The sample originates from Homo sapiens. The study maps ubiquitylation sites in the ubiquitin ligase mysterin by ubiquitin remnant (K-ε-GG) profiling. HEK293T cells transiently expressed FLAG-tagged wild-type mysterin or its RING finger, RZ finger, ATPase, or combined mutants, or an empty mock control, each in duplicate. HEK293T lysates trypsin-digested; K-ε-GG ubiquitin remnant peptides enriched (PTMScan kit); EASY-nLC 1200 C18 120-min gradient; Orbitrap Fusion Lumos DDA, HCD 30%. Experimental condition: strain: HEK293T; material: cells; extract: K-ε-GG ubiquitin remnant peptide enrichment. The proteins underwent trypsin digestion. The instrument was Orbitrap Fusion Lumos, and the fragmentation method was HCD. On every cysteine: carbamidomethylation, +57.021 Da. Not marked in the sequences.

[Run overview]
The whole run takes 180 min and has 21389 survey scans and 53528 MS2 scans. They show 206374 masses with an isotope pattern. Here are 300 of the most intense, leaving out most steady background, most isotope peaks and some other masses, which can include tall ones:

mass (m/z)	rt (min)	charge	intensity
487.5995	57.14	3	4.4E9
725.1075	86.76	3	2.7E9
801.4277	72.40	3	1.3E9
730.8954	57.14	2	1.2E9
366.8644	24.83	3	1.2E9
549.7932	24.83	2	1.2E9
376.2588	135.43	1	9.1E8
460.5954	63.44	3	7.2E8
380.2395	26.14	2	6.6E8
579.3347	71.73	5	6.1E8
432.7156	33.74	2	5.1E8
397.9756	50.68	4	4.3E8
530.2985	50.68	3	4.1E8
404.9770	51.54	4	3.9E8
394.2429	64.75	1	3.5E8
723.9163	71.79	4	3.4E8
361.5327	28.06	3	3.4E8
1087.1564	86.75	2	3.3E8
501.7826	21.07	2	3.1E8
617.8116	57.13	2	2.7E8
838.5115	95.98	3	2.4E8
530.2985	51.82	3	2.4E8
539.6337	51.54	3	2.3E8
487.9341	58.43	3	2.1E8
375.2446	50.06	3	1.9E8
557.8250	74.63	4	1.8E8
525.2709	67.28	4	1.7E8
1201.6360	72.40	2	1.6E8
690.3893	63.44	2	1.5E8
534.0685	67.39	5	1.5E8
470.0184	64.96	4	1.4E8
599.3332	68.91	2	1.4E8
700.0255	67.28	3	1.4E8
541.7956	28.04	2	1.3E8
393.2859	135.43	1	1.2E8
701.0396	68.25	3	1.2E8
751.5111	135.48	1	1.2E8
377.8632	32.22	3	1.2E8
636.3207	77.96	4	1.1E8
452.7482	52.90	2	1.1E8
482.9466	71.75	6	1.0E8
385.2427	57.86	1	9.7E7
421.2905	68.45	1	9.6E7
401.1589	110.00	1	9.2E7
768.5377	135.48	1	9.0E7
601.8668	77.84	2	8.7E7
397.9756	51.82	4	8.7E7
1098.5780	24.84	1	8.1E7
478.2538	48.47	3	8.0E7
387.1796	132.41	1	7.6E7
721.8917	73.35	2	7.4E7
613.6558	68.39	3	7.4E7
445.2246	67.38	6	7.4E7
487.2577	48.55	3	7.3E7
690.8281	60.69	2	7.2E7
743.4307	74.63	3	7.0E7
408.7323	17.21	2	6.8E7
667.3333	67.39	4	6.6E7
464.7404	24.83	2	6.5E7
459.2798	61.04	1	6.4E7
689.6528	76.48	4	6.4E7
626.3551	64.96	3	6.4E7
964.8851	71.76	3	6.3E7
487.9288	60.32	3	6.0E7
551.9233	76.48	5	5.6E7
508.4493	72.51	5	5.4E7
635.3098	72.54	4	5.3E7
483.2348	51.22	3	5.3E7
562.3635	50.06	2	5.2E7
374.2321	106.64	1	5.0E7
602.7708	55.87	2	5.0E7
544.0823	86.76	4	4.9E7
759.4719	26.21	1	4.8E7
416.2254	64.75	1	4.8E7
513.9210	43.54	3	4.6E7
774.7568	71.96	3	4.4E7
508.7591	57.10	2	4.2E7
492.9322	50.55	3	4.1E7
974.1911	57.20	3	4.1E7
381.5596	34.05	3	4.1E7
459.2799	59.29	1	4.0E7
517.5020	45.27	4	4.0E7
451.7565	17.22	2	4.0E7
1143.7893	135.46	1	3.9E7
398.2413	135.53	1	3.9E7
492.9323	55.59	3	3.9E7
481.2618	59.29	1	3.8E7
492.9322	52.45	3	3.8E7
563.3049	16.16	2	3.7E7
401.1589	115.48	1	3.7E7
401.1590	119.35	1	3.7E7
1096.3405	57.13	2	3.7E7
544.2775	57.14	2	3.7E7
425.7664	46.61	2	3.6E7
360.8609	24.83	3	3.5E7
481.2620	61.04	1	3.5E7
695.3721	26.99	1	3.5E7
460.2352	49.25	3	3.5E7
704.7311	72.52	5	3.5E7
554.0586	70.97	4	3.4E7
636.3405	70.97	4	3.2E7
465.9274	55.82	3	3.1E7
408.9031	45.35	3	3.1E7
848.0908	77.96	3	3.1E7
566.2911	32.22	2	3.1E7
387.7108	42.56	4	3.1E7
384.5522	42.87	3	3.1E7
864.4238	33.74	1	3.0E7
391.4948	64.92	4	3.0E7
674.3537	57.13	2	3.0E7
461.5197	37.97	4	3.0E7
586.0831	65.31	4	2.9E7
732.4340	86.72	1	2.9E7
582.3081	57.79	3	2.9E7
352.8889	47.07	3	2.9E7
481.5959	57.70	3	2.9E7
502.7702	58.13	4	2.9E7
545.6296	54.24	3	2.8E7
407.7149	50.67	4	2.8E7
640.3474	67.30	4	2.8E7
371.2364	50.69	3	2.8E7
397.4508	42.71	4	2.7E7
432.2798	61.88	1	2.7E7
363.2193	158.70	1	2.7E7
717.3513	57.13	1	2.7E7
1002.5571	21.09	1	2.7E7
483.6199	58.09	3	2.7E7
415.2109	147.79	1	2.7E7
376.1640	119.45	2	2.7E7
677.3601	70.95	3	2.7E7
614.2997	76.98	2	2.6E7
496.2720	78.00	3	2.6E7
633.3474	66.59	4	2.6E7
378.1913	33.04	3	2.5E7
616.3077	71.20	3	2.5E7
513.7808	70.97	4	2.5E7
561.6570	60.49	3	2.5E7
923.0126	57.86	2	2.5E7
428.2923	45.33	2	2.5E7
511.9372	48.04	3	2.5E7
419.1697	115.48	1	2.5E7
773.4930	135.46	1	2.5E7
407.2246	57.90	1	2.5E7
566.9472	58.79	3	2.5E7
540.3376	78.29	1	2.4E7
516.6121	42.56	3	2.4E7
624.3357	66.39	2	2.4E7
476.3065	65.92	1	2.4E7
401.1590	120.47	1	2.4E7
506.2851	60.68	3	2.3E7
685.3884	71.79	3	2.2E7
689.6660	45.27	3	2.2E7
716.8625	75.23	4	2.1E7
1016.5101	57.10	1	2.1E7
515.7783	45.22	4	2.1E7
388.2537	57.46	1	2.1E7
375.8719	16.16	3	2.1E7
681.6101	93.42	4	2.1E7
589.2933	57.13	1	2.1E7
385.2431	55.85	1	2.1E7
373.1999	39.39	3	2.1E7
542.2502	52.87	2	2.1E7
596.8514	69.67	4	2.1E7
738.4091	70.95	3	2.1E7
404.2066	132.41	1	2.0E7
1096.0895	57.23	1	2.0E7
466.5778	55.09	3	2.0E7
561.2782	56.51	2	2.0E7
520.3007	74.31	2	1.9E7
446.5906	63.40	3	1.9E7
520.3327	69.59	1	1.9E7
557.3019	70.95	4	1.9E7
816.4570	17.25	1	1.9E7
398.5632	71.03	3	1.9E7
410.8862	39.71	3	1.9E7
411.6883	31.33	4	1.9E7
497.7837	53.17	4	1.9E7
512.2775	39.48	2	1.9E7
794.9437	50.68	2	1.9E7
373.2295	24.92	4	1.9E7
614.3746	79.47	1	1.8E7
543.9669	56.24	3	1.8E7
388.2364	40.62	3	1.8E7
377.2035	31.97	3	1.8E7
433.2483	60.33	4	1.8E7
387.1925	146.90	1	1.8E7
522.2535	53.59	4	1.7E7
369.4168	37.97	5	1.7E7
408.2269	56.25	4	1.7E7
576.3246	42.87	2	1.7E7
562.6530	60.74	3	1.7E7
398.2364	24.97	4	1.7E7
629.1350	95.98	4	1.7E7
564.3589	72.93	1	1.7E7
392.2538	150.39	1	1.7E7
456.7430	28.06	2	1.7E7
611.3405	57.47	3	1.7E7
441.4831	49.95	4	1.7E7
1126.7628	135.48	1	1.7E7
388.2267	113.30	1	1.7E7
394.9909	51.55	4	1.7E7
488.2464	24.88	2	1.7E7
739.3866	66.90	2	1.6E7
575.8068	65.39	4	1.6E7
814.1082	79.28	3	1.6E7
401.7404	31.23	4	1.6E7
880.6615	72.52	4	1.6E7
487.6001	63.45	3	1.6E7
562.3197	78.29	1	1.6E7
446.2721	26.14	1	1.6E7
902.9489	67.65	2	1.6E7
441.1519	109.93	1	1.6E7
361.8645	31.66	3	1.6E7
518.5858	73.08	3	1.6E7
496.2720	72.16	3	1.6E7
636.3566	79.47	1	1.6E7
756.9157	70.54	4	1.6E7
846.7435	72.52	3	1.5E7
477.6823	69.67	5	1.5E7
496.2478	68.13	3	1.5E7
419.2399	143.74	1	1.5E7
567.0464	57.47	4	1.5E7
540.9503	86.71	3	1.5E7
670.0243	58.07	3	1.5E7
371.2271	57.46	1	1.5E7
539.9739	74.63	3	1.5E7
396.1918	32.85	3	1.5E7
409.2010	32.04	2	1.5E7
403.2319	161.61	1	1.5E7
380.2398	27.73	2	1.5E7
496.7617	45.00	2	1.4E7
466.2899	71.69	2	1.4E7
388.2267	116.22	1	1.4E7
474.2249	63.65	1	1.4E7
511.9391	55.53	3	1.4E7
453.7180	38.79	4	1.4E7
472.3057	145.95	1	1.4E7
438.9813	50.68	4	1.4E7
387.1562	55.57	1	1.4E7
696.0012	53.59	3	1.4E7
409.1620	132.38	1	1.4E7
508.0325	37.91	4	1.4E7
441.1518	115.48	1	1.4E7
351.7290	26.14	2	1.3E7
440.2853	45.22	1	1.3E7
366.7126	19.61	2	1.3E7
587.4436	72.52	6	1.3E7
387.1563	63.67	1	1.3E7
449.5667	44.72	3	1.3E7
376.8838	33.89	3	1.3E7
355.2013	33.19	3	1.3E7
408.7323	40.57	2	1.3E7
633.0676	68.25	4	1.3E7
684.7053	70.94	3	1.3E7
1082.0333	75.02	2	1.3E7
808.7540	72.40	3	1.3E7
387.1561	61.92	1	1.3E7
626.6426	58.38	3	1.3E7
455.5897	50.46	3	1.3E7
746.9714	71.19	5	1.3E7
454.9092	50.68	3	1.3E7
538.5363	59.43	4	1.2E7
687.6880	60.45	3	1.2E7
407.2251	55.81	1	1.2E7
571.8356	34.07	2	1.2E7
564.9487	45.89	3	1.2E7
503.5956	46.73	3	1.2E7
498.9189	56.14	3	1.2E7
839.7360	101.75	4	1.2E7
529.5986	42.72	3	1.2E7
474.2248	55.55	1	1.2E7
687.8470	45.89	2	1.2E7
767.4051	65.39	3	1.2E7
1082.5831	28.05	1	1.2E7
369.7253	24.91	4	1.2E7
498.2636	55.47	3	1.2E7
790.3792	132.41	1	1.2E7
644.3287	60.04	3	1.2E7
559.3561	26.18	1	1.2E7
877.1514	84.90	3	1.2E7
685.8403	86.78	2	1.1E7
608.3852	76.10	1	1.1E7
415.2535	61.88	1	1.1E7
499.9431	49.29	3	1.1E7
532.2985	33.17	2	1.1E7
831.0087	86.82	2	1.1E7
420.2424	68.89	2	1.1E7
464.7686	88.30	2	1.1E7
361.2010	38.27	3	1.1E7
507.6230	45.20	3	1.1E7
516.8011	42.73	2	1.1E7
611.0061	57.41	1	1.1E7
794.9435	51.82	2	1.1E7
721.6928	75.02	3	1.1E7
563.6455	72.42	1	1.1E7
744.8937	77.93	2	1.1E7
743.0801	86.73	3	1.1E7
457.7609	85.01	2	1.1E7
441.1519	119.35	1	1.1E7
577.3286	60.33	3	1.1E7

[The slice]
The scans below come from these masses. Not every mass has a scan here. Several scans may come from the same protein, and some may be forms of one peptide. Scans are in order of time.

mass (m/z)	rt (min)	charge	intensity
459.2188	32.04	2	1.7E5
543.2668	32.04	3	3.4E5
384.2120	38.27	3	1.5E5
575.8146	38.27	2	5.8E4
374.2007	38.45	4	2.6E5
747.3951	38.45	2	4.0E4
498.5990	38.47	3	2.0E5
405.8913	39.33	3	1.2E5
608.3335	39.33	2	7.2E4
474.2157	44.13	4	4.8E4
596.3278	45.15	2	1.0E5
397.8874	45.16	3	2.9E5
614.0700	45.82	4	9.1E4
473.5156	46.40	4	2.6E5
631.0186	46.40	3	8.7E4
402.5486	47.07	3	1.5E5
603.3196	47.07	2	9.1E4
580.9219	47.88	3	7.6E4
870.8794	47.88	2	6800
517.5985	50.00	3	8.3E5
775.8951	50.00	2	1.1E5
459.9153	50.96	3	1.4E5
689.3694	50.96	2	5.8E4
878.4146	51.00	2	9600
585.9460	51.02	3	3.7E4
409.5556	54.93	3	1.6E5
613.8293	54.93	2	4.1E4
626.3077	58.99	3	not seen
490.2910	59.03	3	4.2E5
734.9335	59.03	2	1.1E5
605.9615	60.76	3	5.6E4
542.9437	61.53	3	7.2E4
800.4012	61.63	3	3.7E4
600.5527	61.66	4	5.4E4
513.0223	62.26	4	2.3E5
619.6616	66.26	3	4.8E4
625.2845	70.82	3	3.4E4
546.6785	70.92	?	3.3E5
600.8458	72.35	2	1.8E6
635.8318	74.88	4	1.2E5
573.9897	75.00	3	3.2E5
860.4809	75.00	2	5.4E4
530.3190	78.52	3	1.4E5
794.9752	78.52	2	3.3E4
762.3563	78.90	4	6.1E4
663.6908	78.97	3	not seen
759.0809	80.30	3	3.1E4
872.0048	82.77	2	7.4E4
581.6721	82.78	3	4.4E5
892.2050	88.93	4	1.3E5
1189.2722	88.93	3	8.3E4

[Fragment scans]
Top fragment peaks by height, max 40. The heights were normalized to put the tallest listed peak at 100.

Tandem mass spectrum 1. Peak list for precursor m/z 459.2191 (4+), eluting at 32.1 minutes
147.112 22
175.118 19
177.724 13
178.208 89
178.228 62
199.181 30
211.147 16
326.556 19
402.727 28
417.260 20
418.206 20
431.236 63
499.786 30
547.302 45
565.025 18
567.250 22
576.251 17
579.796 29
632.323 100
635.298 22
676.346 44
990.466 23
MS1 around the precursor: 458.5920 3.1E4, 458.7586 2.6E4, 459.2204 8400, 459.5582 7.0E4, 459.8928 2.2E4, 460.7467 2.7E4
Peptide call: unidentified

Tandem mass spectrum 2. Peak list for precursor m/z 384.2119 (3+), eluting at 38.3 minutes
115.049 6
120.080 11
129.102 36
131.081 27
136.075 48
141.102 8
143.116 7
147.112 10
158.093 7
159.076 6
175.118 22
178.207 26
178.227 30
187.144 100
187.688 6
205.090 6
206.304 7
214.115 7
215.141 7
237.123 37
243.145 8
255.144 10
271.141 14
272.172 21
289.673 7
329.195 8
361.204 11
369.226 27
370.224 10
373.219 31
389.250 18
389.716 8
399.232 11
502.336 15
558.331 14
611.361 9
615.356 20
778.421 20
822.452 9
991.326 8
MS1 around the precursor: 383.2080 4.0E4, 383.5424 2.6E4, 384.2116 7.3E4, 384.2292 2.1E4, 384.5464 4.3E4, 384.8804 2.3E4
Peptide call: TISAYK(+114.04)TPR
Confidence: confident
Source protein: GTPase-activating protein and VPS9 domain-containing protein 1 (GAPVD1, Q14C86)
Explained peaks:
115.049 6 ?
120.080 11 ?
129.102 36 ?
131.081 27 int SA-CO
136.075 48 imm. Y
141.102 8 ?
143.116 7 ?
147.112 10 ?
158.093 7 y1-NH3
159.076 6 int SA
175.118 22 y1
178.207 26 ?
178.227 30 ?
187.144 100 a2
187.688 6 ?
205.090 6 ?
206.304 7 ?
214.115 7 ?
215.141 7 b2
237.123 37 ?
243.145 8 ?
255.144 10 y2-NH3
271.141 14 ?
272.172 21 y2
289.673 7 ?
329.195 8 ?
361.204 11 ?
369.226 27 ?
370.224 10 ?
373.219 31 y3
389.250 18 ?
389.716 8 b6(2+)
399.232 11 ?
502.336 15 ?
558.331 14 ?
611.361 9 ?
615.356 20 y4
778.421 20 b6
822.452 9 ?
991.326 8 ?

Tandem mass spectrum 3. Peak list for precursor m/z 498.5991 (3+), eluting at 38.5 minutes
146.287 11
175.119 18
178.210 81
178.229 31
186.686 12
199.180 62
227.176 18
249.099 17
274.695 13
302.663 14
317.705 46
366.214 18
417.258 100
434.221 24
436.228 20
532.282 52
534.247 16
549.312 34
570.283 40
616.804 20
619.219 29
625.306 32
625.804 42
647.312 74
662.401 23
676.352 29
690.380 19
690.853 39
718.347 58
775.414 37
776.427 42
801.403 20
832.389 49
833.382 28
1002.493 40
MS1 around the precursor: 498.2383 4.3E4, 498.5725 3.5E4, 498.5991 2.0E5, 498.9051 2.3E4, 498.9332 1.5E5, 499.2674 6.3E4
Peptide call: LLQHGINADDK(+114.04)R
Confidence: confident
Source protein: Importin-9 (IPO9, Q96P70)
Explained peaks:
146.287 11 ?
175.119 18 y1
178.210 81 ?
178.229 31 ?
186.686 12 ?
199.180 62 a2
227.176 18 b2
249.099 17 ?
274.695 13 ?
302.663 14 ?
317.705 46 ?
366.214 18 ?
417.258 100 y2
434.221 24 ?
436.228 20 int LQHG
532.282 52 y3
534.247 16 ?
549.312 34 b5
570.283 40 y9(2+)
616.804 20 ?
619.219 29 ?
625.306 32 y10-H2O(2+)
625.804 42 y10-NH3(2+)
647.312 74 y4
662.401 23 b6
676.352 29 ?
690.380 19 ?
690.853 39 y11(2+)
718.347 58 y5
775.414 37 ?
776.427 42 ?
801.403 20 ?
832.389 49 y6
833.382 28 ?
1002.493 40 y8

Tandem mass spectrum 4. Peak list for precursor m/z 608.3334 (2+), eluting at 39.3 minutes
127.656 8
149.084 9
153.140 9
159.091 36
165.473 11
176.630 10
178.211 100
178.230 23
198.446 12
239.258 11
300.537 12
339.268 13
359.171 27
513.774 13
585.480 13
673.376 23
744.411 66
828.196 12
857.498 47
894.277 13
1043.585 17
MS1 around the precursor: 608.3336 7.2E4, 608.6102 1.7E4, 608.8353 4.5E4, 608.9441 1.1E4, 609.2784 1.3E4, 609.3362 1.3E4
Peptide call: TAWIAK(+114.04)QQR
Confidence: confident
Source protein: GTPase-activating protein and VPS9 domain-containing protein 1 (GAPVD1, Q14C86)
Explained peaks:
127.656 8 ?
149.084 9 ?
153.140 9 ?
159.091 36 imm. W
165.473 11 ?
176.630 10 ?
178.211 100 ?
178.230 23 ?
198.446 12 ?
239.258 11 ?
300.537 12 ?
339.268 13 ?
359.171 27 b3
513.774 13 y7-NH3(2+)
585.480 13 ?
673.376 23 y4
744.411 66 y5
828.196 12 ?
857.498 47 y6
894.277 13 ?
1043.585 17 y7

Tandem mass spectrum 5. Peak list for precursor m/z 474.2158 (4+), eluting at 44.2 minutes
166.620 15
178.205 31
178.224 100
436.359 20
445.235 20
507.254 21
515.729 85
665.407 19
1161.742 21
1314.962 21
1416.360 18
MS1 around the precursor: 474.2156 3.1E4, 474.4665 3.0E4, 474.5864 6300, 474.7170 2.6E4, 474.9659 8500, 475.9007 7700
Peptide call: MNK(+114.04)QTFPEHCSLCK
Confidence: possible
Source protein: General transcription factor 3C polypeptide 4 (GTF3C4, Q9UKN8), if the peptide is right
Explained peaks:
166.620 15 ?
178.205 31 ?
178.224 100 ?
436.359 20 ?
445.235 20 ?
507.254 21 y4
515.729 85 y8(2+)
665.407 19 ?
1161.742 21 ?
1314.962 21 ?
1416.360 18 ?

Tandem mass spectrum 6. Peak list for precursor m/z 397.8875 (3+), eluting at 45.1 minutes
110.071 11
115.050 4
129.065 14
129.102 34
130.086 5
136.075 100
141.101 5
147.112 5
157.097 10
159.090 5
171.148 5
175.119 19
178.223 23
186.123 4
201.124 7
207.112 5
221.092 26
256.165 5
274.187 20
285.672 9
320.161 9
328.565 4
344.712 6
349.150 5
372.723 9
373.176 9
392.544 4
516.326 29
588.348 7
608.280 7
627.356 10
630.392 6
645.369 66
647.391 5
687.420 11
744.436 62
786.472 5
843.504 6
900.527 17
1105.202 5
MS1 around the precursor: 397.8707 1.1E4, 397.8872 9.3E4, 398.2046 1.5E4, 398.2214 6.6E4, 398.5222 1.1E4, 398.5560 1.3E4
Peptide call: GAYGVVEK(+114.04)VR
Confidence: confident
Source protein: Dual specificity mitogen-activated protein kinase kinase 3 (MAP2K3, P46734)
Explained peaks:
110.071 11 ?
115.050 4 ?
129.065 14 b2
129.102 34 int GV-CO
130.086 5 ?
136.075 100 imm. Y
141.101 5 ?
147.112 5 ?
157.097 10 int GV
159.090 5 ?
171.148 5 ?
175.119 19 y1
178.223 23 ?
186.123 4 ?
201.124 7 ?
207.112 5 ?
221.092 26 int YG
256.165 5 int GVV
274.187 20 y2
285.672 9 ?
320.161 9 int YGV
328.565 4 ?
344.712 6 ?
349.150 5 b4
372.723 9 y5(2+)
373.176 9 ?
392.544 4 ?
516.326 29 y3
588.348 7 ?
608.280 7 ?
627.356 10 y4-H2O
630.392 6 ?
645.369 66 y4
647.391 5 ?
687.420 11 ?
744.436 62 y5
786.472 5 ?
843.504 6 y6
900.527 17 y7
1105.202 5 ?

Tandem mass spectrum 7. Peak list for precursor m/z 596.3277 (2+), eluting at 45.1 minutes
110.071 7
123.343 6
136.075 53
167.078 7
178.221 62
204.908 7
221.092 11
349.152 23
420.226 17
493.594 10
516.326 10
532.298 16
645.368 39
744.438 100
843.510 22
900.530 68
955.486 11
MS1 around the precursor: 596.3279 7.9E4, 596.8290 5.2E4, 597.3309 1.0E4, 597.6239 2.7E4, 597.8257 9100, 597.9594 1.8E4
Same neutral mass as scan 6, in a different charge state and at about the same time. The peaks in common include scan 6's b4, y3, y4, y5, y6 and y7.
Peptide call: GAYGVVEK(+114.04)VR
Confidence: confident
Source protein: Dual specificity mitogen-activated protein kinase kinase 3 (MAP2K3, P46734)
Explained peaks:
110.071 7 ?
123.343 6 ?
136.075 53 imm. Y
167.078 7 ?
178.221 62 ?
204.908 7 ?
221.092 11 int YG
349.152 23 b4
420.226 17 ?
493.594 10 ?
516.326 10 y3
532.298 16 y8(2+)
645.368 39 y4
744.438 100 y5
843.510 22 y6
900.530 68 y7
955.486 11 ?

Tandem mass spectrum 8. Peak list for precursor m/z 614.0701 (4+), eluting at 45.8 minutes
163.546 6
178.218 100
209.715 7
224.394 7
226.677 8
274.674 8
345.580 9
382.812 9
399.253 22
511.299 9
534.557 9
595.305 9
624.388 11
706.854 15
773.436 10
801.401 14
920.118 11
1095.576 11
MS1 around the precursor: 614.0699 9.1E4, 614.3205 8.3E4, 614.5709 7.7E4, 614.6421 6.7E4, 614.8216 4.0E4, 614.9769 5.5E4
Peptide call: K(+114.04)VNQKIGSCTQQDVELHVQK
Confidence: unlikely
Runners-up: KVNQK(+114.04)IGSCTQQDVELHVQK - unlikely
Same sequence; the site is what is uncertain.
Source protein: Aspartate--tRNA ligase, cytoplasmic (DARS1, P14868), if the peptide is right
Explained peaks, assuming the first:
163.546 6 ?
178.218 100 ?
209.715 7 ?
224.394 7 ?
226.677 8 ?
274.674 8 ?
345.580 9 ?
382.812 9 ?
399.253 22 ?
511.299 9 y4
534.557 9 ?
595.305 9 ?
624.388 11 y5
706.854 15 ?
773.436 10 ?
801.401 14 b13(2+)
920.118 11 ?
1095.576 11 y9

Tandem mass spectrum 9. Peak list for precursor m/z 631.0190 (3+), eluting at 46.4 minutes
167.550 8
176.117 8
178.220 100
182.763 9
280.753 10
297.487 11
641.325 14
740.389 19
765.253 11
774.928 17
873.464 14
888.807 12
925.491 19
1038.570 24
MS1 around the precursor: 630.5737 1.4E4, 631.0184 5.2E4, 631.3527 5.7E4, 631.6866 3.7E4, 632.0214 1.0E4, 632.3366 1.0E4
Peptide call: DVKPSNVLINK(+114.04)EGHVK
Confidence: probable
Source protein: Dual specificity mitogen-activated protein kinase kinase 3 (MAP2K3, P46734)
Explained peaks:
167.550 8 ?
176.117 8 ?
178.220 100 ?
182.763 9 ?
280.753 10 ?
297.487 11 ?
641.325 14 b6
740.389 19 b7
765.253 11 ?
774.928 17 y13(2+)
873.464 14 ?
888.807 12 ?
925.491 19 y7
1038.570 24 y8

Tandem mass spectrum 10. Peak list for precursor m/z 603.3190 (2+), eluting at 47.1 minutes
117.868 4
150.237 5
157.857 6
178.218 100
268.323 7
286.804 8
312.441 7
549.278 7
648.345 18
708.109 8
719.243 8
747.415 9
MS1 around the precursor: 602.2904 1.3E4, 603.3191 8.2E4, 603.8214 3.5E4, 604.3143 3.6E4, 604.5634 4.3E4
Peptide call: DTK(+114.04)VVSMVGR
Confidence: probable
Source protein: DNA polymerase delta catalytic subunit (POLD1, P28340)
Explained peaks:
117.868 4 ?
150.237 5 ?
157.857 6 ?
178.218 100 ?
268.323 7 ?
286.804 8 ?
312.441 7 ?
549.278 7 y5
648.345 18 y6
708.109 8 ?
719.243 8 ?
747.415 9 y7

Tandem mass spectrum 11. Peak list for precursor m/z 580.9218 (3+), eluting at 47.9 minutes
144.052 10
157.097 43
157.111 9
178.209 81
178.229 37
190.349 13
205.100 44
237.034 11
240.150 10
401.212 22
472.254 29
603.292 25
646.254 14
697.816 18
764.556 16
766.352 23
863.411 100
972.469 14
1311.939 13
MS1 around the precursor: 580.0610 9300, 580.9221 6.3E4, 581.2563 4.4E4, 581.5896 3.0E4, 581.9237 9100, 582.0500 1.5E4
Peptide call: TMDAGCK(+114.04)PYMAPER
Confidence: probable
Source protein: Dual specificity mitogen-activated protein kinase kinase 3 (MAP2K3, P46734)
Explained peaks:
144.052 10 ?
157.097 43 ?
157.111 9 ?
178.209 81 ?
178.229 37 ?
190.349 13 ?
205.100 44 a2
237.034 11 ?
240.150 10 ?
401.212 22 y3
472.254 29 y4
603.292 25 y5
646.254 14 ?
697.816 18 ?
764.556 16 ?
766.352 23 y6
863.411 100 y7
972.469 14 ?
1311.939 13 ?

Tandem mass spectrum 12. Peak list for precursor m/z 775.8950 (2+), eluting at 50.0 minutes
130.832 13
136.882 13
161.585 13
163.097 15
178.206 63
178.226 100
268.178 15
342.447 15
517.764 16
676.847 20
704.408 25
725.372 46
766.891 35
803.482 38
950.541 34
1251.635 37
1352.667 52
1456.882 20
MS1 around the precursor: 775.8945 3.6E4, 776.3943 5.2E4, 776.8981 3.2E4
Peptide call: TPTGDEFVK(+114.04)TSVR
Confidence: confident
Source protein: DNA polymerase delta catalytic subunit (POLD1, P28340)
Explained peaks:
130.832 13 ?
136.882 13 ?
161.585 13 ?
163.097 15 ?
178.206 63 ?
178.226 100 ?
268.178 15 ?
342.447 15 ?
517.764 16 ?
676.847 20 y11(2+)
704.408 25 y5
725.372 46 y12(2+)
766.891 35 precursor-H2O(2+)
803.482 38 y6
950.541 34 y7
1251.635 37 y10
1352.667 52 ?
1456.882 20 ?

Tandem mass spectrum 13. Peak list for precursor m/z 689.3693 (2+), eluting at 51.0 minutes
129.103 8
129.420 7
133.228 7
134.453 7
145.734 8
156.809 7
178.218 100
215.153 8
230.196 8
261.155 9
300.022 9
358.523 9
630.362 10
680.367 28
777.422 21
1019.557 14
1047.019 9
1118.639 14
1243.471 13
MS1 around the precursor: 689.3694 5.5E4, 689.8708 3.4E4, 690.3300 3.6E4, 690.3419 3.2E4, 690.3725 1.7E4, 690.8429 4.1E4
Peptide call: QMVK(+114.04)FAANINK
Confidence: confident
Source protein: Aspartate--tRNA ligase, cytoplasmic (DARS1, P14868)
Explained peaks:
129.103 8 y1-H2O
129.420 7 ?
133.228 7 ?
134.453 7 ?
145.734 8 ?
156.809 7 ?
178.218 100 ?
215.153 8 ?
230.196 8 ?
261.155 9 y2
300.022 9 ?
358.523 9 ?
630.362 10 y6
680.367 28 precursor-H2O(2+)
777.422 21 y7
1019.557 14 y8
1047.019 9 ?
1118.639 14 y9
1243.471 13 ?

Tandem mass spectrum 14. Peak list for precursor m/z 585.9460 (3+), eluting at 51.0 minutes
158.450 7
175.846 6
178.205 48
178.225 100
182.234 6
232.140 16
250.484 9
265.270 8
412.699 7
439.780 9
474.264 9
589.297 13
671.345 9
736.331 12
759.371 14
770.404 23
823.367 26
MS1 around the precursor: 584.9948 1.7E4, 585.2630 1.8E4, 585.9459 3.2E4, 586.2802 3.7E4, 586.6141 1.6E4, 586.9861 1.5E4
Peptide call: VK(+114.04)GEEIYSM(+15.99)DEGIR
Confidence: probable
Source protein: Importin-9 (IPO9, Q96P70)
Explained peaks:
158.450 7 ?
175.846 6 ?
178.205 48 ?
178.225 100 ?
182.234 6 ?
232.140 16 ?
250.484 9 ?
265.270 8 ?
412.699 7 ?
439.780 9 ?
474.264 9 y4
589.297 13 y5
671.345 9 ?
736.331 12 y6
759.371 14 ?
770.404 23 b6
823.367 26 y7

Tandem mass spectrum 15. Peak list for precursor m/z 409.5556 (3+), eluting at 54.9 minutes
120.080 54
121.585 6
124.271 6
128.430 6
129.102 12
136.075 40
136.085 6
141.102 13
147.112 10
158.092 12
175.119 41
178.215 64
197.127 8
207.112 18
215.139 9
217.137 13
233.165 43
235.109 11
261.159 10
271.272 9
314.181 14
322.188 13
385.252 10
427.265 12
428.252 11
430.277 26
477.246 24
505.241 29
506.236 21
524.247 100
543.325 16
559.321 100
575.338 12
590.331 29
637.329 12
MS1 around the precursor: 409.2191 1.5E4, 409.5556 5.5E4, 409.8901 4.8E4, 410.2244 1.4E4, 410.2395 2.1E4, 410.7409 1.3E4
Peptide call: IK(+114.04)AYIDSFR
Confidence: confident
Source protein: Aspartate--tRNA ligase, cytoplasmic (DARS1, P14868)
Explained peaks:
120.080 54 imm. F
121.585 6 ?
124.271 6 ?
128.430 6 ?
129.102 12 ?
136.075 40 imm. Y
136.085 6 ?
141.102 13 ?
147.112 10 ?
158.092 12 y1-NH3
175.119 41 y1
178.215 64 ?
197.127 8 ?
207.112 18 int AY-CO
215.139 9 ?
217.137 13 ?
233.165 43 ?
235.109 11 int AY
261.159 10 ?
271.272 9 ?
314.181 14 int K(+114.04)A
322.188 13 y2
385.252 10 ?
427.265 12 b3
428.252 11 ?
430.277 26 ?
477.246 24 int K(+114.04)AY
505.241 29 ?
506.236 21 y4-H2O
524.247 100 y4
543.325 16 ?
559.321 100 ?
575.338 12 ?
590.331 29 b4
637.329 12 y5

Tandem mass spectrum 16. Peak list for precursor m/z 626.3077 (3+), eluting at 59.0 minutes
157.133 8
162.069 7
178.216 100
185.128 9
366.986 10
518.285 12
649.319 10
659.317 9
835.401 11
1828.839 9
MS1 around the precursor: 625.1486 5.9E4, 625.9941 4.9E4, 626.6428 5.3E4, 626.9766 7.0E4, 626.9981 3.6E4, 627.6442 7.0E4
Peptide call: LAETQQEK(+114.04)WMLEEK
Confidence: probable
Source protein: GRIP1-associated protein 1 (GRIPAP1, Q4V328)
Explained peaks:
157.133 8 a2
162.069 7 ?
178.216 100 ?
185.128 9 b2
366.986 10 ?
518.285 12 y4
649.319 10 y5
659.317 9 y9-NH3(2+)
835.401 11 y6
1828.839 9 ?

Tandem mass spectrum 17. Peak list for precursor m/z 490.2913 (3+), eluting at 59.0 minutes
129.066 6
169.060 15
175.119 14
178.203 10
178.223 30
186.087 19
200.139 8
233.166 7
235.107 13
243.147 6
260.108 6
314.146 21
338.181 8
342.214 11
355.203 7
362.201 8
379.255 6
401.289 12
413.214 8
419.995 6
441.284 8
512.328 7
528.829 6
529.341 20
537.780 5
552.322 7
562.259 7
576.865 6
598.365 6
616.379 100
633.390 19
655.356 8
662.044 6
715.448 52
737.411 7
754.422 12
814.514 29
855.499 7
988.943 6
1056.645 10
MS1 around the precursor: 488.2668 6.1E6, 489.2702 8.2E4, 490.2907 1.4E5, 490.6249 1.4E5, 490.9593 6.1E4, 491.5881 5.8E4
Peptide call: GQQVK(+114.04)VVSQLLR
Confidence: confident
Source protein: DNA polymerase delta catalytic subunit (POLD1, P28340)
Explained peaks:
129.066 6 ?
169.060 15 b2-NH3
175.119 14 y1
178.203 10 ?
178.223 30 ?
186.087 19 b2
200.139 8 ?
233.166 7 ?
235.107 13 ?
243.147 6 ?
260.108 6 ?
314.146 21 b3
338.181 8 ?
342.214 11 int VK(+114.04)
355.203 7 ?
362.201 8 ?
379.255 6 ?
401.289 12 y3
413.214 8 b4
419.995 6 ?
441.284 8 int VK(+114.04)V
512.328 7 ?
528.829 6 y8(2+)
529.341 20 y4
537.780 5 ?
552.322 7 ?
562.259 7 ?
576.865 6 ?
598.365 6 y5-H2O
616.379 100 y5
633.390 19 y10-H2O(2+)
655.356 8 b5
662.044 6 ?
715.448 52 y6
737.411 7 ?
754.422 12 b6
814.514 29 y7
855.499 7 ?
988.943 6 ?
1056.645 10 y8

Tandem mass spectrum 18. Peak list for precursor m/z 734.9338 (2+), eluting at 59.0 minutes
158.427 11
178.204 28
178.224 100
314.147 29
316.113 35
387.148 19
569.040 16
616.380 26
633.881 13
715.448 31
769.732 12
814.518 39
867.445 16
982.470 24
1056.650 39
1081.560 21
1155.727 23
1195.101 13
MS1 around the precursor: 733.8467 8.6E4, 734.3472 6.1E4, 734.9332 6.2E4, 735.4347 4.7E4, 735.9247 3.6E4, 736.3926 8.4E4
Same neutral mass as scan 17, in a different charge state and at about the same time. Shared peaks include that scan's b3, y5, y6, y7 and y8.
Peptide call: GQQVK(+114.04)VVSQLLR
Confidence: probable
Source protein: DNA polymerase delta catalytic subunit (POLD1, P28340)
Explained peaks:
158.427 11 ?
178.204 28 ?
178.224 100 ?
314.147 29 b3
316.113 35 ?
387.148 19 ?
569.040 16 ?
616.380 26 y5
633.881 13 y10-NH3(2+)
715.448 31 y6
769.732 12 ?
814.518 39 y7
867.445 16 ?
982.470 24 ?
1056.650 39 y8
1081.560 21 ?
1155.727 23 y9
1195.101 13 ?

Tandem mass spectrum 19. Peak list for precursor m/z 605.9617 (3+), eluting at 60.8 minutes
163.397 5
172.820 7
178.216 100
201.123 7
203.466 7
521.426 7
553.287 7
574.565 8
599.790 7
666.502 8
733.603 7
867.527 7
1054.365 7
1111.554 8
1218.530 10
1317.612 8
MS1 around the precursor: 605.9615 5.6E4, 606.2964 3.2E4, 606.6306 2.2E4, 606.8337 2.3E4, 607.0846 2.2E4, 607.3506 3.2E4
Peptide call: ISAQVVDYYK(+114.04)EACR
Confidence: possible
Source protein: Tyrosine-protein phosphatase non-receptor type 23 (PTPN23, Q9H3S7), if the peptide is right
Explained peaks:
163.397 5 ?
172.820 7 ?
178.216 100 ?
201.123 7 b2
203.466 7 ?
521.426 7 ?
553.287 7 ?
574.565 8 ?
599.790 7 ?
666.502 8 ?
733.603 7 ?
867.527 7 ?
1054.365 7 ?
1111.554 8 ?
1218.530 10 y8
1317.612 8 y9

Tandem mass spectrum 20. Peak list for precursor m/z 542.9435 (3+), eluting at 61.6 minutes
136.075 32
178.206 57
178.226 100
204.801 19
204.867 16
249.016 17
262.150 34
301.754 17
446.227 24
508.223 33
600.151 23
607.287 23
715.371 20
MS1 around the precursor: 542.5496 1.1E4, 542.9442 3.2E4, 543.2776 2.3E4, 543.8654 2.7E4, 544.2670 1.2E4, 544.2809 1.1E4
Peptide call: K(+114.04)SAIIETYVMDSR
Confidence: probable
Source protein: GRIP1-associated protein 1 (GRIPAP1, Q4V328)
Explained peaks:
136.075 32 imm. Y
178.206 57 ?
178.226 100 ?
204.801 19 ?
204.867 16 ?
249.016 17 ?
262.150 34 y2
301.754 17 ?
446.227 24 ?
508.223 33 y4
600.151 23 ?
607.287 23 y5
715.371 20 ?

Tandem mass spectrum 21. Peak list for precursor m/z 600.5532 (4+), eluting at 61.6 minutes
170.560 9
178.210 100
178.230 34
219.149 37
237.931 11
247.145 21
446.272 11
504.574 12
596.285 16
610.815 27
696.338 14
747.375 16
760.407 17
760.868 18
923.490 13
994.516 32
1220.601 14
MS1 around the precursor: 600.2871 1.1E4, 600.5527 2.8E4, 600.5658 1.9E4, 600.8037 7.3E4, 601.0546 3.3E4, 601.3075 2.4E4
Peptide call: FVLK(+114.04)NYGENPEAYNEELKK
Confidence: probable
Source protein: Tyrosine-protein phosphatase non-receptor type 23 (PTPN23, Q9H3S7)
Explained peaks:
170.560 9 ?
178.210 100 ?
178.230 34 ?
219.149 37 a2
237.931 11 ?
247.145 21 b2
446.272 11 ?
504.574 12 ?
596.285 16 precursor-NH3(4+)
610.815 27 y10(2+)
696.338 14 ?
747.375 16 ?
760.407 17 y6
760.868 18 y13(2+)
923.490 13 y7
994.516 32 y8
1220.601 14 y10

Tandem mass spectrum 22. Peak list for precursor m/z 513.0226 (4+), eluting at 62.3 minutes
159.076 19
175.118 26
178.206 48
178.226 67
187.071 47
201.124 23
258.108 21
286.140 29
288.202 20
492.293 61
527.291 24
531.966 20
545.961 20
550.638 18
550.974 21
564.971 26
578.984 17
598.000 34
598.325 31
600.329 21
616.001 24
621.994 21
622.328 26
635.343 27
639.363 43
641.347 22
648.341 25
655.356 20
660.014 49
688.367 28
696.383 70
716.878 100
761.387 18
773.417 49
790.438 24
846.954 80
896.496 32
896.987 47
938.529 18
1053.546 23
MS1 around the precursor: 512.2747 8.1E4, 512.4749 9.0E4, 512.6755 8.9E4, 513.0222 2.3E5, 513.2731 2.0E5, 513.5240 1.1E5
Peptide call: no reliable match

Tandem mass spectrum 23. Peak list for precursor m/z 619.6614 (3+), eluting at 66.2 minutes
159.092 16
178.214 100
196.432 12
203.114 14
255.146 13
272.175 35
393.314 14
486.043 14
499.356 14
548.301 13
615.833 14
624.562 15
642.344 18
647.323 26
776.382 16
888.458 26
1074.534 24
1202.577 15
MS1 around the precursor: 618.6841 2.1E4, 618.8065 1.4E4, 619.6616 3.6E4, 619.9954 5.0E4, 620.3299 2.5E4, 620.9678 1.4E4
Peptide call: WLLK(+114.04)QGELQQMSGPK
Confidence: probable
Source protein: Ephexin-1 (NGEF, Q8N5V2)
Explained peaks:
159.092 16 imm. W
178.214 100 ?
196.432 12 ?
203.114 14 ?
255.146 13 ?
272.175 35 a2
393.314 14 ?
486.043 14 ?
499.356 14 ?
548.301 13 ?
615.833 14 ?
624.562 15 ?
642.344 18 ?
647.323 26 y6
776.382 16 ?
888.458 26 y8
1074.534 24 y10
1202.577 15 y11

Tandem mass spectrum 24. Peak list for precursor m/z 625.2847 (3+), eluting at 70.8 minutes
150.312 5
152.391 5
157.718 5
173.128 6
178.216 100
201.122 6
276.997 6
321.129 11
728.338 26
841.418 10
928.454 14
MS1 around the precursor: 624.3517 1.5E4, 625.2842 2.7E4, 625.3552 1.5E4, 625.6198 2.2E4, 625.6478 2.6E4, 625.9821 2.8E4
Peptide call: DCK(+114.04)EADLSLYNEFR
Confidence: possible
Source protein: Rab-3A-interacting protein (RAB3IP, Q96QF0), if the peptide is right
Explained peaks:
150.312 5 ?
152.391 5 ?
157.718 5 ?
173.128 6 ?
178.216 100 ?
201.122 6 ?
276.997 6 ?
321.129 11 ?
728.338 26 y5
841.418 10 y6
928.454 14 y7

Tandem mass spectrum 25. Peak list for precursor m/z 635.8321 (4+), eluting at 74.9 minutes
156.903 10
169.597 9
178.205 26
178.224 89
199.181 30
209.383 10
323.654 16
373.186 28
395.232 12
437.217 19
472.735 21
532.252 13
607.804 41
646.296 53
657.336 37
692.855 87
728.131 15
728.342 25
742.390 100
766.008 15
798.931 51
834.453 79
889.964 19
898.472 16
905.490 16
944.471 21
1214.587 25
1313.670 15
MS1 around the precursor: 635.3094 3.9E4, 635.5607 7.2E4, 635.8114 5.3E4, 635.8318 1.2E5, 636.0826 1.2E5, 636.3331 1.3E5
Peptide call: QQQFNVQALVAVGDHASK(+114.04)QMVK
Confidence: possible
Runners-up: QQQFNVQALVAVGDHASKQMVK(+114.04) - unlikely
Same sequence; the site is what is uncertain.
Source protein: Aspartate--tRNA ligase, cytoplasmic (DARS1, P14868)
Explained peaks, assuming the first:
156.903 10 ?
169.597 9 ?
178.205 26 ?
178.224 89 ?
199.181 30 ?
209.383 10 ?
323.654 16 ?
373.186 28 ?
395.232 12 ?
437.217 19 ?
472.735 21 ?
532.252 13 b4
607.804 41 y10(2+)
646.296 53 b5
657.336 37 y11(2+)
692.855 87 y12(2+)
728.131 15 ?
728.342 25 b6-NH3
742.390 100 y13(2+)
766.008 15 ?
798.931 51 y14(2+)
834.453 79 y6
889.964 19 y16-NH3(2+)
898.472 16 y16(2+)
905.490 16 y7
944.471 21 ?
1214.587 25 y10
1313.670 15 y11

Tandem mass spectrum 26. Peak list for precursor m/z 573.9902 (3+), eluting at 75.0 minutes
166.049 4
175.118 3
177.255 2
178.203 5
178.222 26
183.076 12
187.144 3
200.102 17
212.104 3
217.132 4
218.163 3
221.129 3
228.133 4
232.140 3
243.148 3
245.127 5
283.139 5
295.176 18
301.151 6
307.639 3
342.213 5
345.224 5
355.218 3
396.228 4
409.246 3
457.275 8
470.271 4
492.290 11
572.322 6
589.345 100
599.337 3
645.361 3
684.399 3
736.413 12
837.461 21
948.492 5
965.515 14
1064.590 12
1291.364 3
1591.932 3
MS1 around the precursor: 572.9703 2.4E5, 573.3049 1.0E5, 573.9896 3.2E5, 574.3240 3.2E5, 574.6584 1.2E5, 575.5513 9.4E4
Peptide call: AQTLK(+114.04)VQTFPFLGR
Confidence: confident
Source protein: DNA polymerase delta catalytic subunit (POLD1, P28340)
Explained peaks:
166.049 4 ?
175.118 3 y1
177.255 2 ?
178.203 5 ?
178.222 26 ?
183.076 12 b2-NH3
187.144 3 ?
200.102 17 b2
212.104 3 ?
217.132 4 int FP-CO
218.163 3 ?
221.129 3 ?
228.133 4 int VQ
232.140 3 y2
243.148 3 ?
245.127 5 int FP
283.139 5 b3-H2O
295.176 18 y5(2+)
301.151 6 b3
307.639 3 ?
342.213 5 int K(+114.04)V
345.224 5 y3
355.218 3 ?
396.228 4 b4-H2O
409.246 3 ?
457.275 8 int TLK(+114.04)
470.271 4 int K(+114.04)VQ
492.290 11 y4
572.322 6 y5-NH3
589.345 100 y5
599.337 3 ?
645.361 3 y10-NH3(2+)
684.399 3 ?
736.413 12 y6
837.461 21 y7
948.492 5 y8-NH3
965.515 14 y8
1064.590 12 y9
1291.364 3 ?
1591.932 3 ?

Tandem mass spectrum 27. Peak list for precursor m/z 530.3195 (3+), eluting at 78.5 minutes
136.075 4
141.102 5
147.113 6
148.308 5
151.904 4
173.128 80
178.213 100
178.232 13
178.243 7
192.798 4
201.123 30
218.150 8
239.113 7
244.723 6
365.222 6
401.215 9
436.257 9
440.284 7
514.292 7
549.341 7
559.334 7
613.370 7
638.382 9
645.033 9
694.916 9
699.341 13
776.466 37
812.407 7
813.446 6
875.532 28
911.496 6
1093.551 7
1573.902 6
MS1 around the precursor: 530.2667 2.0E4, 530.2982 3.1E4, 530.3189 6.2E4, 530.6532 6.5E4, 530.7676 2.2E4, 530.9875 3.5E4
Peptide call: TVLTGK(+114.04)VGGLLAFAK
Confidence: confident
Source protein: DNA polymerase delta catalytic subunit (POLD1, P28340)
Explained peaks:
136.075 4 ?
141.102 5 ?
147.113 6 y1
148.308 5 ?
151.904 4 ?
173.128 80 a2
178.213 100 ?
178.232 13 ?
178.243 7 ?
192.798 4 ?
201.123 30 b2
218.150 8 y2
239.113 7 ?
244.723 6 ?
365.222 6 y3
401.215 9 int TGK(+114.04)
436.257 9 y4
440.284 7 ?
514.292 7 ?
549.341 7 y5
559.334 7 y10(2+)
613.370 7 ?
638.382 9 y12(2+)
645.033 9 ?
694.916 9 y13(2+)
699.341 13 ?
776.466 37 y8
812.407 7 ?
813.446 6 ?
875.532 28 y9
911.496 6 ?
1093.551 7 ?
1573.902 6 ?

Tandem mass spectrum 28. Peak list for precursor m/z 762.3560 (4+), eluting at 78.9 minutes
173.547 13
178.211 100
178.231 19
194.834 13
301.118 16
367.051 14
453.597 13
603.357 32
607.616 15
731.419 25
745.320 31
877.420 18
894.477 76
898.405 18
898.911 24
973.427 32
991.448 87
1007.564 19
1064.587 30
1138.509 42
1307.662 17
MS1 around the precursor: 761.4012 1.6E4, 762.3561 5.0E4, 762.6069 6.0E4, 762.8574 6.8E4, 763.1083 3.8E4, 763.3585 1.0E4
Peptide call: EAQRDYLDFLDDEEDQGIYQSK(+114.04)VR
Confidence: probable
Source protein: DNA replication licensing factor MCM3 (MCM3, P25205)
Explained peaks:
173.547 13 ?
178.211 100 ?
178.231 19 ?
194.834 13 ?
301.118 16 ?
367.051 14 ?
453.597 13 ?
603.357 32 y4
607.616 15 ?
731.419 25 y5
745.320 31 b6-H2O
877.420 18 ?
894.477 76 y6
898.405 18 y14(2+)
898.911 24 y14(2+)+i
973.427 32 b8-H2O
991.448 87 b8
1007.564 19 y7
1064.587 30 y8
1138.509 42 b9
1307.662 17 y10

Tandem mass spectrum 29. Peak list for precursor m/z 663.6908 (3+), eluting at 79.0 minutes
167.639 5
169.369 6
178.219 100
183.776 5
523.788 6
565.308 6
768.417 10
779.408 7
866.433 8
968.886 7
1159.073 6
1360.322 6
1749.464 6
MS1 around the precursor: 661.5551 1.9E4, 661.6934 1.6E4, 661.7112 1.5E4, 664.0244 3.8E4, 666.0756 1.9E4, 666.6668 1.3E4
Peptide call: FEHQLIK(+114.04)LSDVFGSVR
Confidence: probable
Source protein: General transcription factor 3C polypeptide 4 (GTF3C4, Q9UKN8)
Explained peaks:
167.639 5 ?
169.369 6 ?
178.219 100 ?
183.776 5 ?
523.788 6 ?
565.308 6 y5
768.417 10 b6
779.408 7 y7
866.433 8 y8
968.886 7 ?
1159.073 6 ?
1360.322 6 ?
1749.464 6 ?

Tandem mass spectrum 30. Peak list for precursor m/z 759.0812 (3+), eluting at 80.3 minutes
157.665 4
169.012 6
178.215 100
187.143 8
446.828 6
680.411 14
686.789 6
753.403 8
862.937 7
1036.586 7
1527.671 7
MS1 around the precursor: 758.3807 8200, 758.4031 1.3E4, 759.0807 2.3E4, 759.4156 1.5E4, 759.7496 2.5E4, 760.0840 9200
Peptide call: QPVILWK(+114.04)EMDQLPVHSIK
Confidence: possible
Source protein: General transcription factor 3C polypeptide 4 (GTF3C4, Q9UKN8), if the peptide is right
Explained peaks:
157.665 4 ?
169.012 6 ?
178.215 100 ?
187.143 8 ?
446.828 6 ?
680.411 14 y6
686.789 6 ?
753.403 8 precursor-NH3(3+)
862.937 7 y13(2+)
1036.586 7 y9
1527.671 7 ?

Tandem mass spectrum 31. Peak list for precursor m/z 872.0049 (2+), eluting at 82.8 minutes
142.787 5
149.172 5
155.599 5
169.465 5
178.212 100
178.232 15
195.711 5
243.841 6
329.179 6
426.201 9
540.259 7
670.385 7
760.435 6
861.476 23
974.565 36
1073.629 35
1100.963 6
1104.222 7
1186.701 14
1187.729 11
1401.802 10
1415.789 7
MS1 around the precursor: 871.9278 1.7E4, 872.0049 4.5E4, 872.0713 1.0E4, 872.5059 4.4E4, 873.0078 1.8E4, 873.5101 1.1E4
Peptide call: IDISQLVITK(+114.04)ELTR
Confidence: probable
Source protein: DNA polymerase delta catalytic subunit (POLD1, P28340)
Explained peaks:
142.787 5 ?
149.172 5 ?
155.599 5 ?
169.465 5 ?
178.212 100 ?
178.232 15 ?
195.711 5 ?
243.841 6 ?
329.179 6 int ISQ
426.201 9 ?
540.259 7 b5-NH3
670.385 7 b6
760.435 6 y5
861.476 23 y6
974.565 36 y7
1073.629 35 y8
1100.963 6 ?
1104.222 7 ?
1186.701 14 y9
1187.729 11 ?
1401.802 10 y11
1415.789 7 ?

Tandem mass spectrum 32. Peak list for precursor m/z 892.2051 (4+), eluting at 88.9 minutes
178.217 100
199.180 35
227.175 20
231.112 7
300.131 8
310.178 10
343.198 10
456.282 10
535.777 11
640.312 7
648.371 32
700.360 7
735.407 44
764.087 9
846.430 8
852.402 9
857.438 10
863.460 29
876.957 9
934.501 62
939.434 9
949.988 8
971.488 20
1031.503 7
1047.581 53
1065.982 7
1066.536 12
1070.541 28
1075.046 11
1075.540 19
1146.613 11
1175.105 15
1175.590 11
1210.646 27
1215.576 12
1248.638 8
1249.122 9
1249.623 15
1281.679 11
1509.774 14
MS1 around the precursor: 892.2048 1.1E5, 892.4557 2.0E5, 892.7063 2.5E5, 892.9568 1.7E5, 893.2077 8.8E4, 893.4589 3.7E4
Peptide call: IISAASEGGANVFTVSYFK(+114.04)NNAYLAQSPQLYK
Confidence: confident
Source protein: Aspartate--tRNA ligase, cytoplasmic (DARS1, P14868)
Explained peaks:
178.217 100 ?
199.180 35 a2
227.175 20 b2
231.112 7 ?
300.131 8 int NNA
310.178 10 y2
343.198 10 int ISAA
456.282 10 b5
535.777 11 ?
640.312 7 int SYFK(+114.04)
648.371 32 y5
700.360 7 ?
735.407 44 y6
764.087 9 ?
846.430 8 y7-NH3
852.402 9 ?
857.438 10 b10
863.460 29 y7
876.957 9 ?
934.501 62 y8
939.434 9 ?
949.988 8 y15(2+)
971.488 20 b11
1031.503 7 y16(2+)
1047.581 53 y9
1065.982 7 ?
1066.536 12 y17-NH3(2+)
1070.541 28 b12
1075.046 11 y17(2+)
1075.540 19 y17(2+)+i
1146.613 11 ?
1175.105 15 y19(2+)
1175.590 11 ?
1210.646 27 y10
1215.576 12 ?
1248.638 8 y20(2+)
1249.122 9 ?
1249.623 15 ?
1281.679 11 y11
1509.774 14 y13

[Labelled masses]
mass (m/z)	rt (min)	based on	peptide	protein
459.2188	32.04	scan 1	unassigned	-
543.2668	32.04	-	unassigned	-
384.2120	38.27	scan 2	TISAYK(+114.04)TPR	GAPVD1
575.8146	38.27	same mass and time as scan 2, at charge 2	TISAYK(+114.04)TPR	GAPVD1
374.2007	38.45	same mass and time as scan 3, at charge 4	LLQHGINADDK(+114.04)R	IPO9
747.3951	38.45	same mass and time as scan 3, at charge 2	LLQHGINADDK(+114.04)R	IPO9
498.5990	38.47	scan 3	LLQHGINADDK(+114.04)R	IPO9
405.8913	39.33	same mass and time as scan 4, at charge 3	TAWIAK(+114.04)QQR	GAPVD1
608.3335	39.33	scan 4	TAWIAK(+114.04)QQR	GAPVD1
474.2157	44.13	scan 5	MNK(+114.04)QTFPEHCSLCK (uncertain)	GTF3C4, if the peptide is right
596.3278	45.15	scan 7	GAYGVVEK(+114.04)VR	MAP2K3
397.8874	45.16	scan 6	GAYGVVEK(+114.04)VR	MAP2K3
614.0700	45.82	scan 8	K(+114.04)VNQKIGSCTQQDVELHVQK (only a guess)	DARS1, if the peptide is right
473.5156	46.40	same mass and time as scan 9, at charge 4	DVKPSNVLINK(+114.04)EGHVK	MAP2K3
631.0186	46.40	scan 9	DVKPSNVLINK(+114.04)EGHVK	MAP2K3
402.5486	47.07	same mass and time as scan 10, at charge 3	DTK(+114.04)VVSMVGR	POLD1
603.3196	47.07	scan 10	DTK(+114.04)VVSMVGR	POLD1
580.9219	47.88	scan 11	TMDAGCK(+114.04)PYMAPER	MAP2K3
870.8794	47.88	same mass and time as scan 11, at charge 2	TMDAGCK(+114.04)PYMAPER	MAP2K3
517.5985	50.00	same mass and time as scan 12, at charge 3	TPTGDEFVK(+114.04)TSVR	POLD1
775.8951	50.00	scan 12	TPTGDEFVK(+114.04)TSVR	POLD1
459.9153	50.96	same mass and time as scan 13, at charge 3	QMVK(+114.04)FAANINK	DARS1
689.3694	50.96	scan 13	QMVK(+114.04)FAANINK	DARS1
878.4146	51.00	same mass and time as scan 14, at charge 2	VK(+114.04)GEEIYSM(+15.99)DEGIR	IPO9
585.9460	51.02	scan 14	VK(+114.04)GEEIYSM(+15.99)DEGIR	IPO9
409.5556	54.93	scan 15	IK(+114.04)AYIDSFR	DARS1
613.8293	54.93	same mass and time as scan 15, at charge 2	IK(+114.04)AYIDSFR	DARS1
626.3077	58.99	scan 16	LAETQQEK(+114.04)WMLEEK	GRIPAP1
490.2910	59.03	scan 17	GQQVK(+114.04)VVSQLLR	POLD1
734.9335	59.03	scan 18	GQQVK(+114.04)VVSQLLR	POLD1
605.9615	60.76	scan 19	ISAQVVDYYK(+114.04)EACR (uncertain)	PTPN23, if the peptide is right
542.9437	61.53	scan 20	K(+114.04)SAIIETYVMDSR	GRIPAP1
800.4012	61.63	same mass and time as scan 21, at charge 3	FVLK(+114.04)NYGENPEAYNEELKK	PTPN23
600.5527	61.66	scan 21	FVLK(+114.04)NYGENPEAYNEELKK	PTPN23
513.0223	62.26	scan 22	unassigned	-
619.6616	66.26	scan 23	WLLK(+114.04)QGELQQMSGPK	NGEF
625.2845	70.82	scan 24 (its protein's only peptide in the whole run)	DCK(+114.04)EADLSLYNEFR (uncertain)	RAB3IP, if the peptide is right (rests on one peptide)
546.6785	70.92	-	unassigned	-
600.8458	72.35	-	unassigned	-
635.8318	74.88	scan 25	QQQFNVQALVAVGDHASK(+114.04)QMVK (site uncertain)	DARS1
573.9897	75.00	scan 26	AQTLK(+114.04)VQTFPFLGR	POLD1
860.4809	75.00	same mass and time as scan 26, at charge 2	AQTLK(+114.04)VQTFPFLGR	POLD1
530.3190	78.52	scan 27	TVLTGK(+114.04)VGGLLAFAK	POLD1
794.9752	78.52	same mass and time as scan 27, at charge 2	TVLTGK(+114.04)VGGLLAFAK	POLD1
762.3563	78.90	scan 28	EAQRDYLDFLDDEEDQGIYQSK(+114.04)VR	MCM3
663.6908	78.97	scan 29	FEHQLIK(+114.04)LSDVFGSVR	GTF3C4
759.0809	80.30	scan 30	QPVILWK(+114.04)EMDQLPVHSIK (uncertain)	GTF3C4, if the peptide is right
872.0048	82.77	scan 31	IDISQLVITK(+114.04)ELTR	POLD1
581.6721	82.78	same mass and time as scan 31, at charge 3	IDISQLVITK(+114.04)ELTR	POLD1
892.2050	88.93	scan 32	IISAASEGGANVFTVSYFK(+114.04)NNAYLAQSPQLYK	DARS1
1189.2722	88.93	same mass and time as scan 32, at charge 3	IISAASEGGANVFTVSYFK(+114.04)NNAYLAQSPQLYK	DARS1

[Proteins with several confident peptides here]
- Scans 2 and 4: 2 peptides of GTPase-activating protein and VPS9 domain-containing protein 1 (GAPVD1, Q14C86). These scans cover residues 44-52 and 1383-1391 of its 1478 residues.
- Scans 3 and 14: 2 peptides of Importin-9 (IPO9, Q96P70). These scans cover residues 866-877 and 883-896 of its 1041 residues.
- Scans 6, 7, 9 and 11: 3 peptides of Dual specificity mitogen-activated protein kinase kinase 3 (MAP2K3, P46734). These scans cover residues 73-82, 190-205 and 222-235 of its 347 residues.
- Scans 10, 12, 17, 18, 26, 27 and 31: 6 peptides of DNA polymerase delta catalytic subunit (POLD1, P28340). These scans cover residues 410-423, 445-454, 550-561, 640-652, 876-889 and 993-1007 of its 1107 residues.
- Scans 13, 15, 25 and 32: 4 peptides of Aspartate--tRNA ligase, cytoplasmic (DARS1, P14868). These scans cover residues 82-110, 223-254 and 452-460 of its 501 residues. Scan 8 may belong here too.
- Scans 16 and 20: 2 peptides of GRIP1-associated protein 1 (GRIPAP1, Q4V328). These scans cover residues 715-728 and 746-758 of its 841 residues.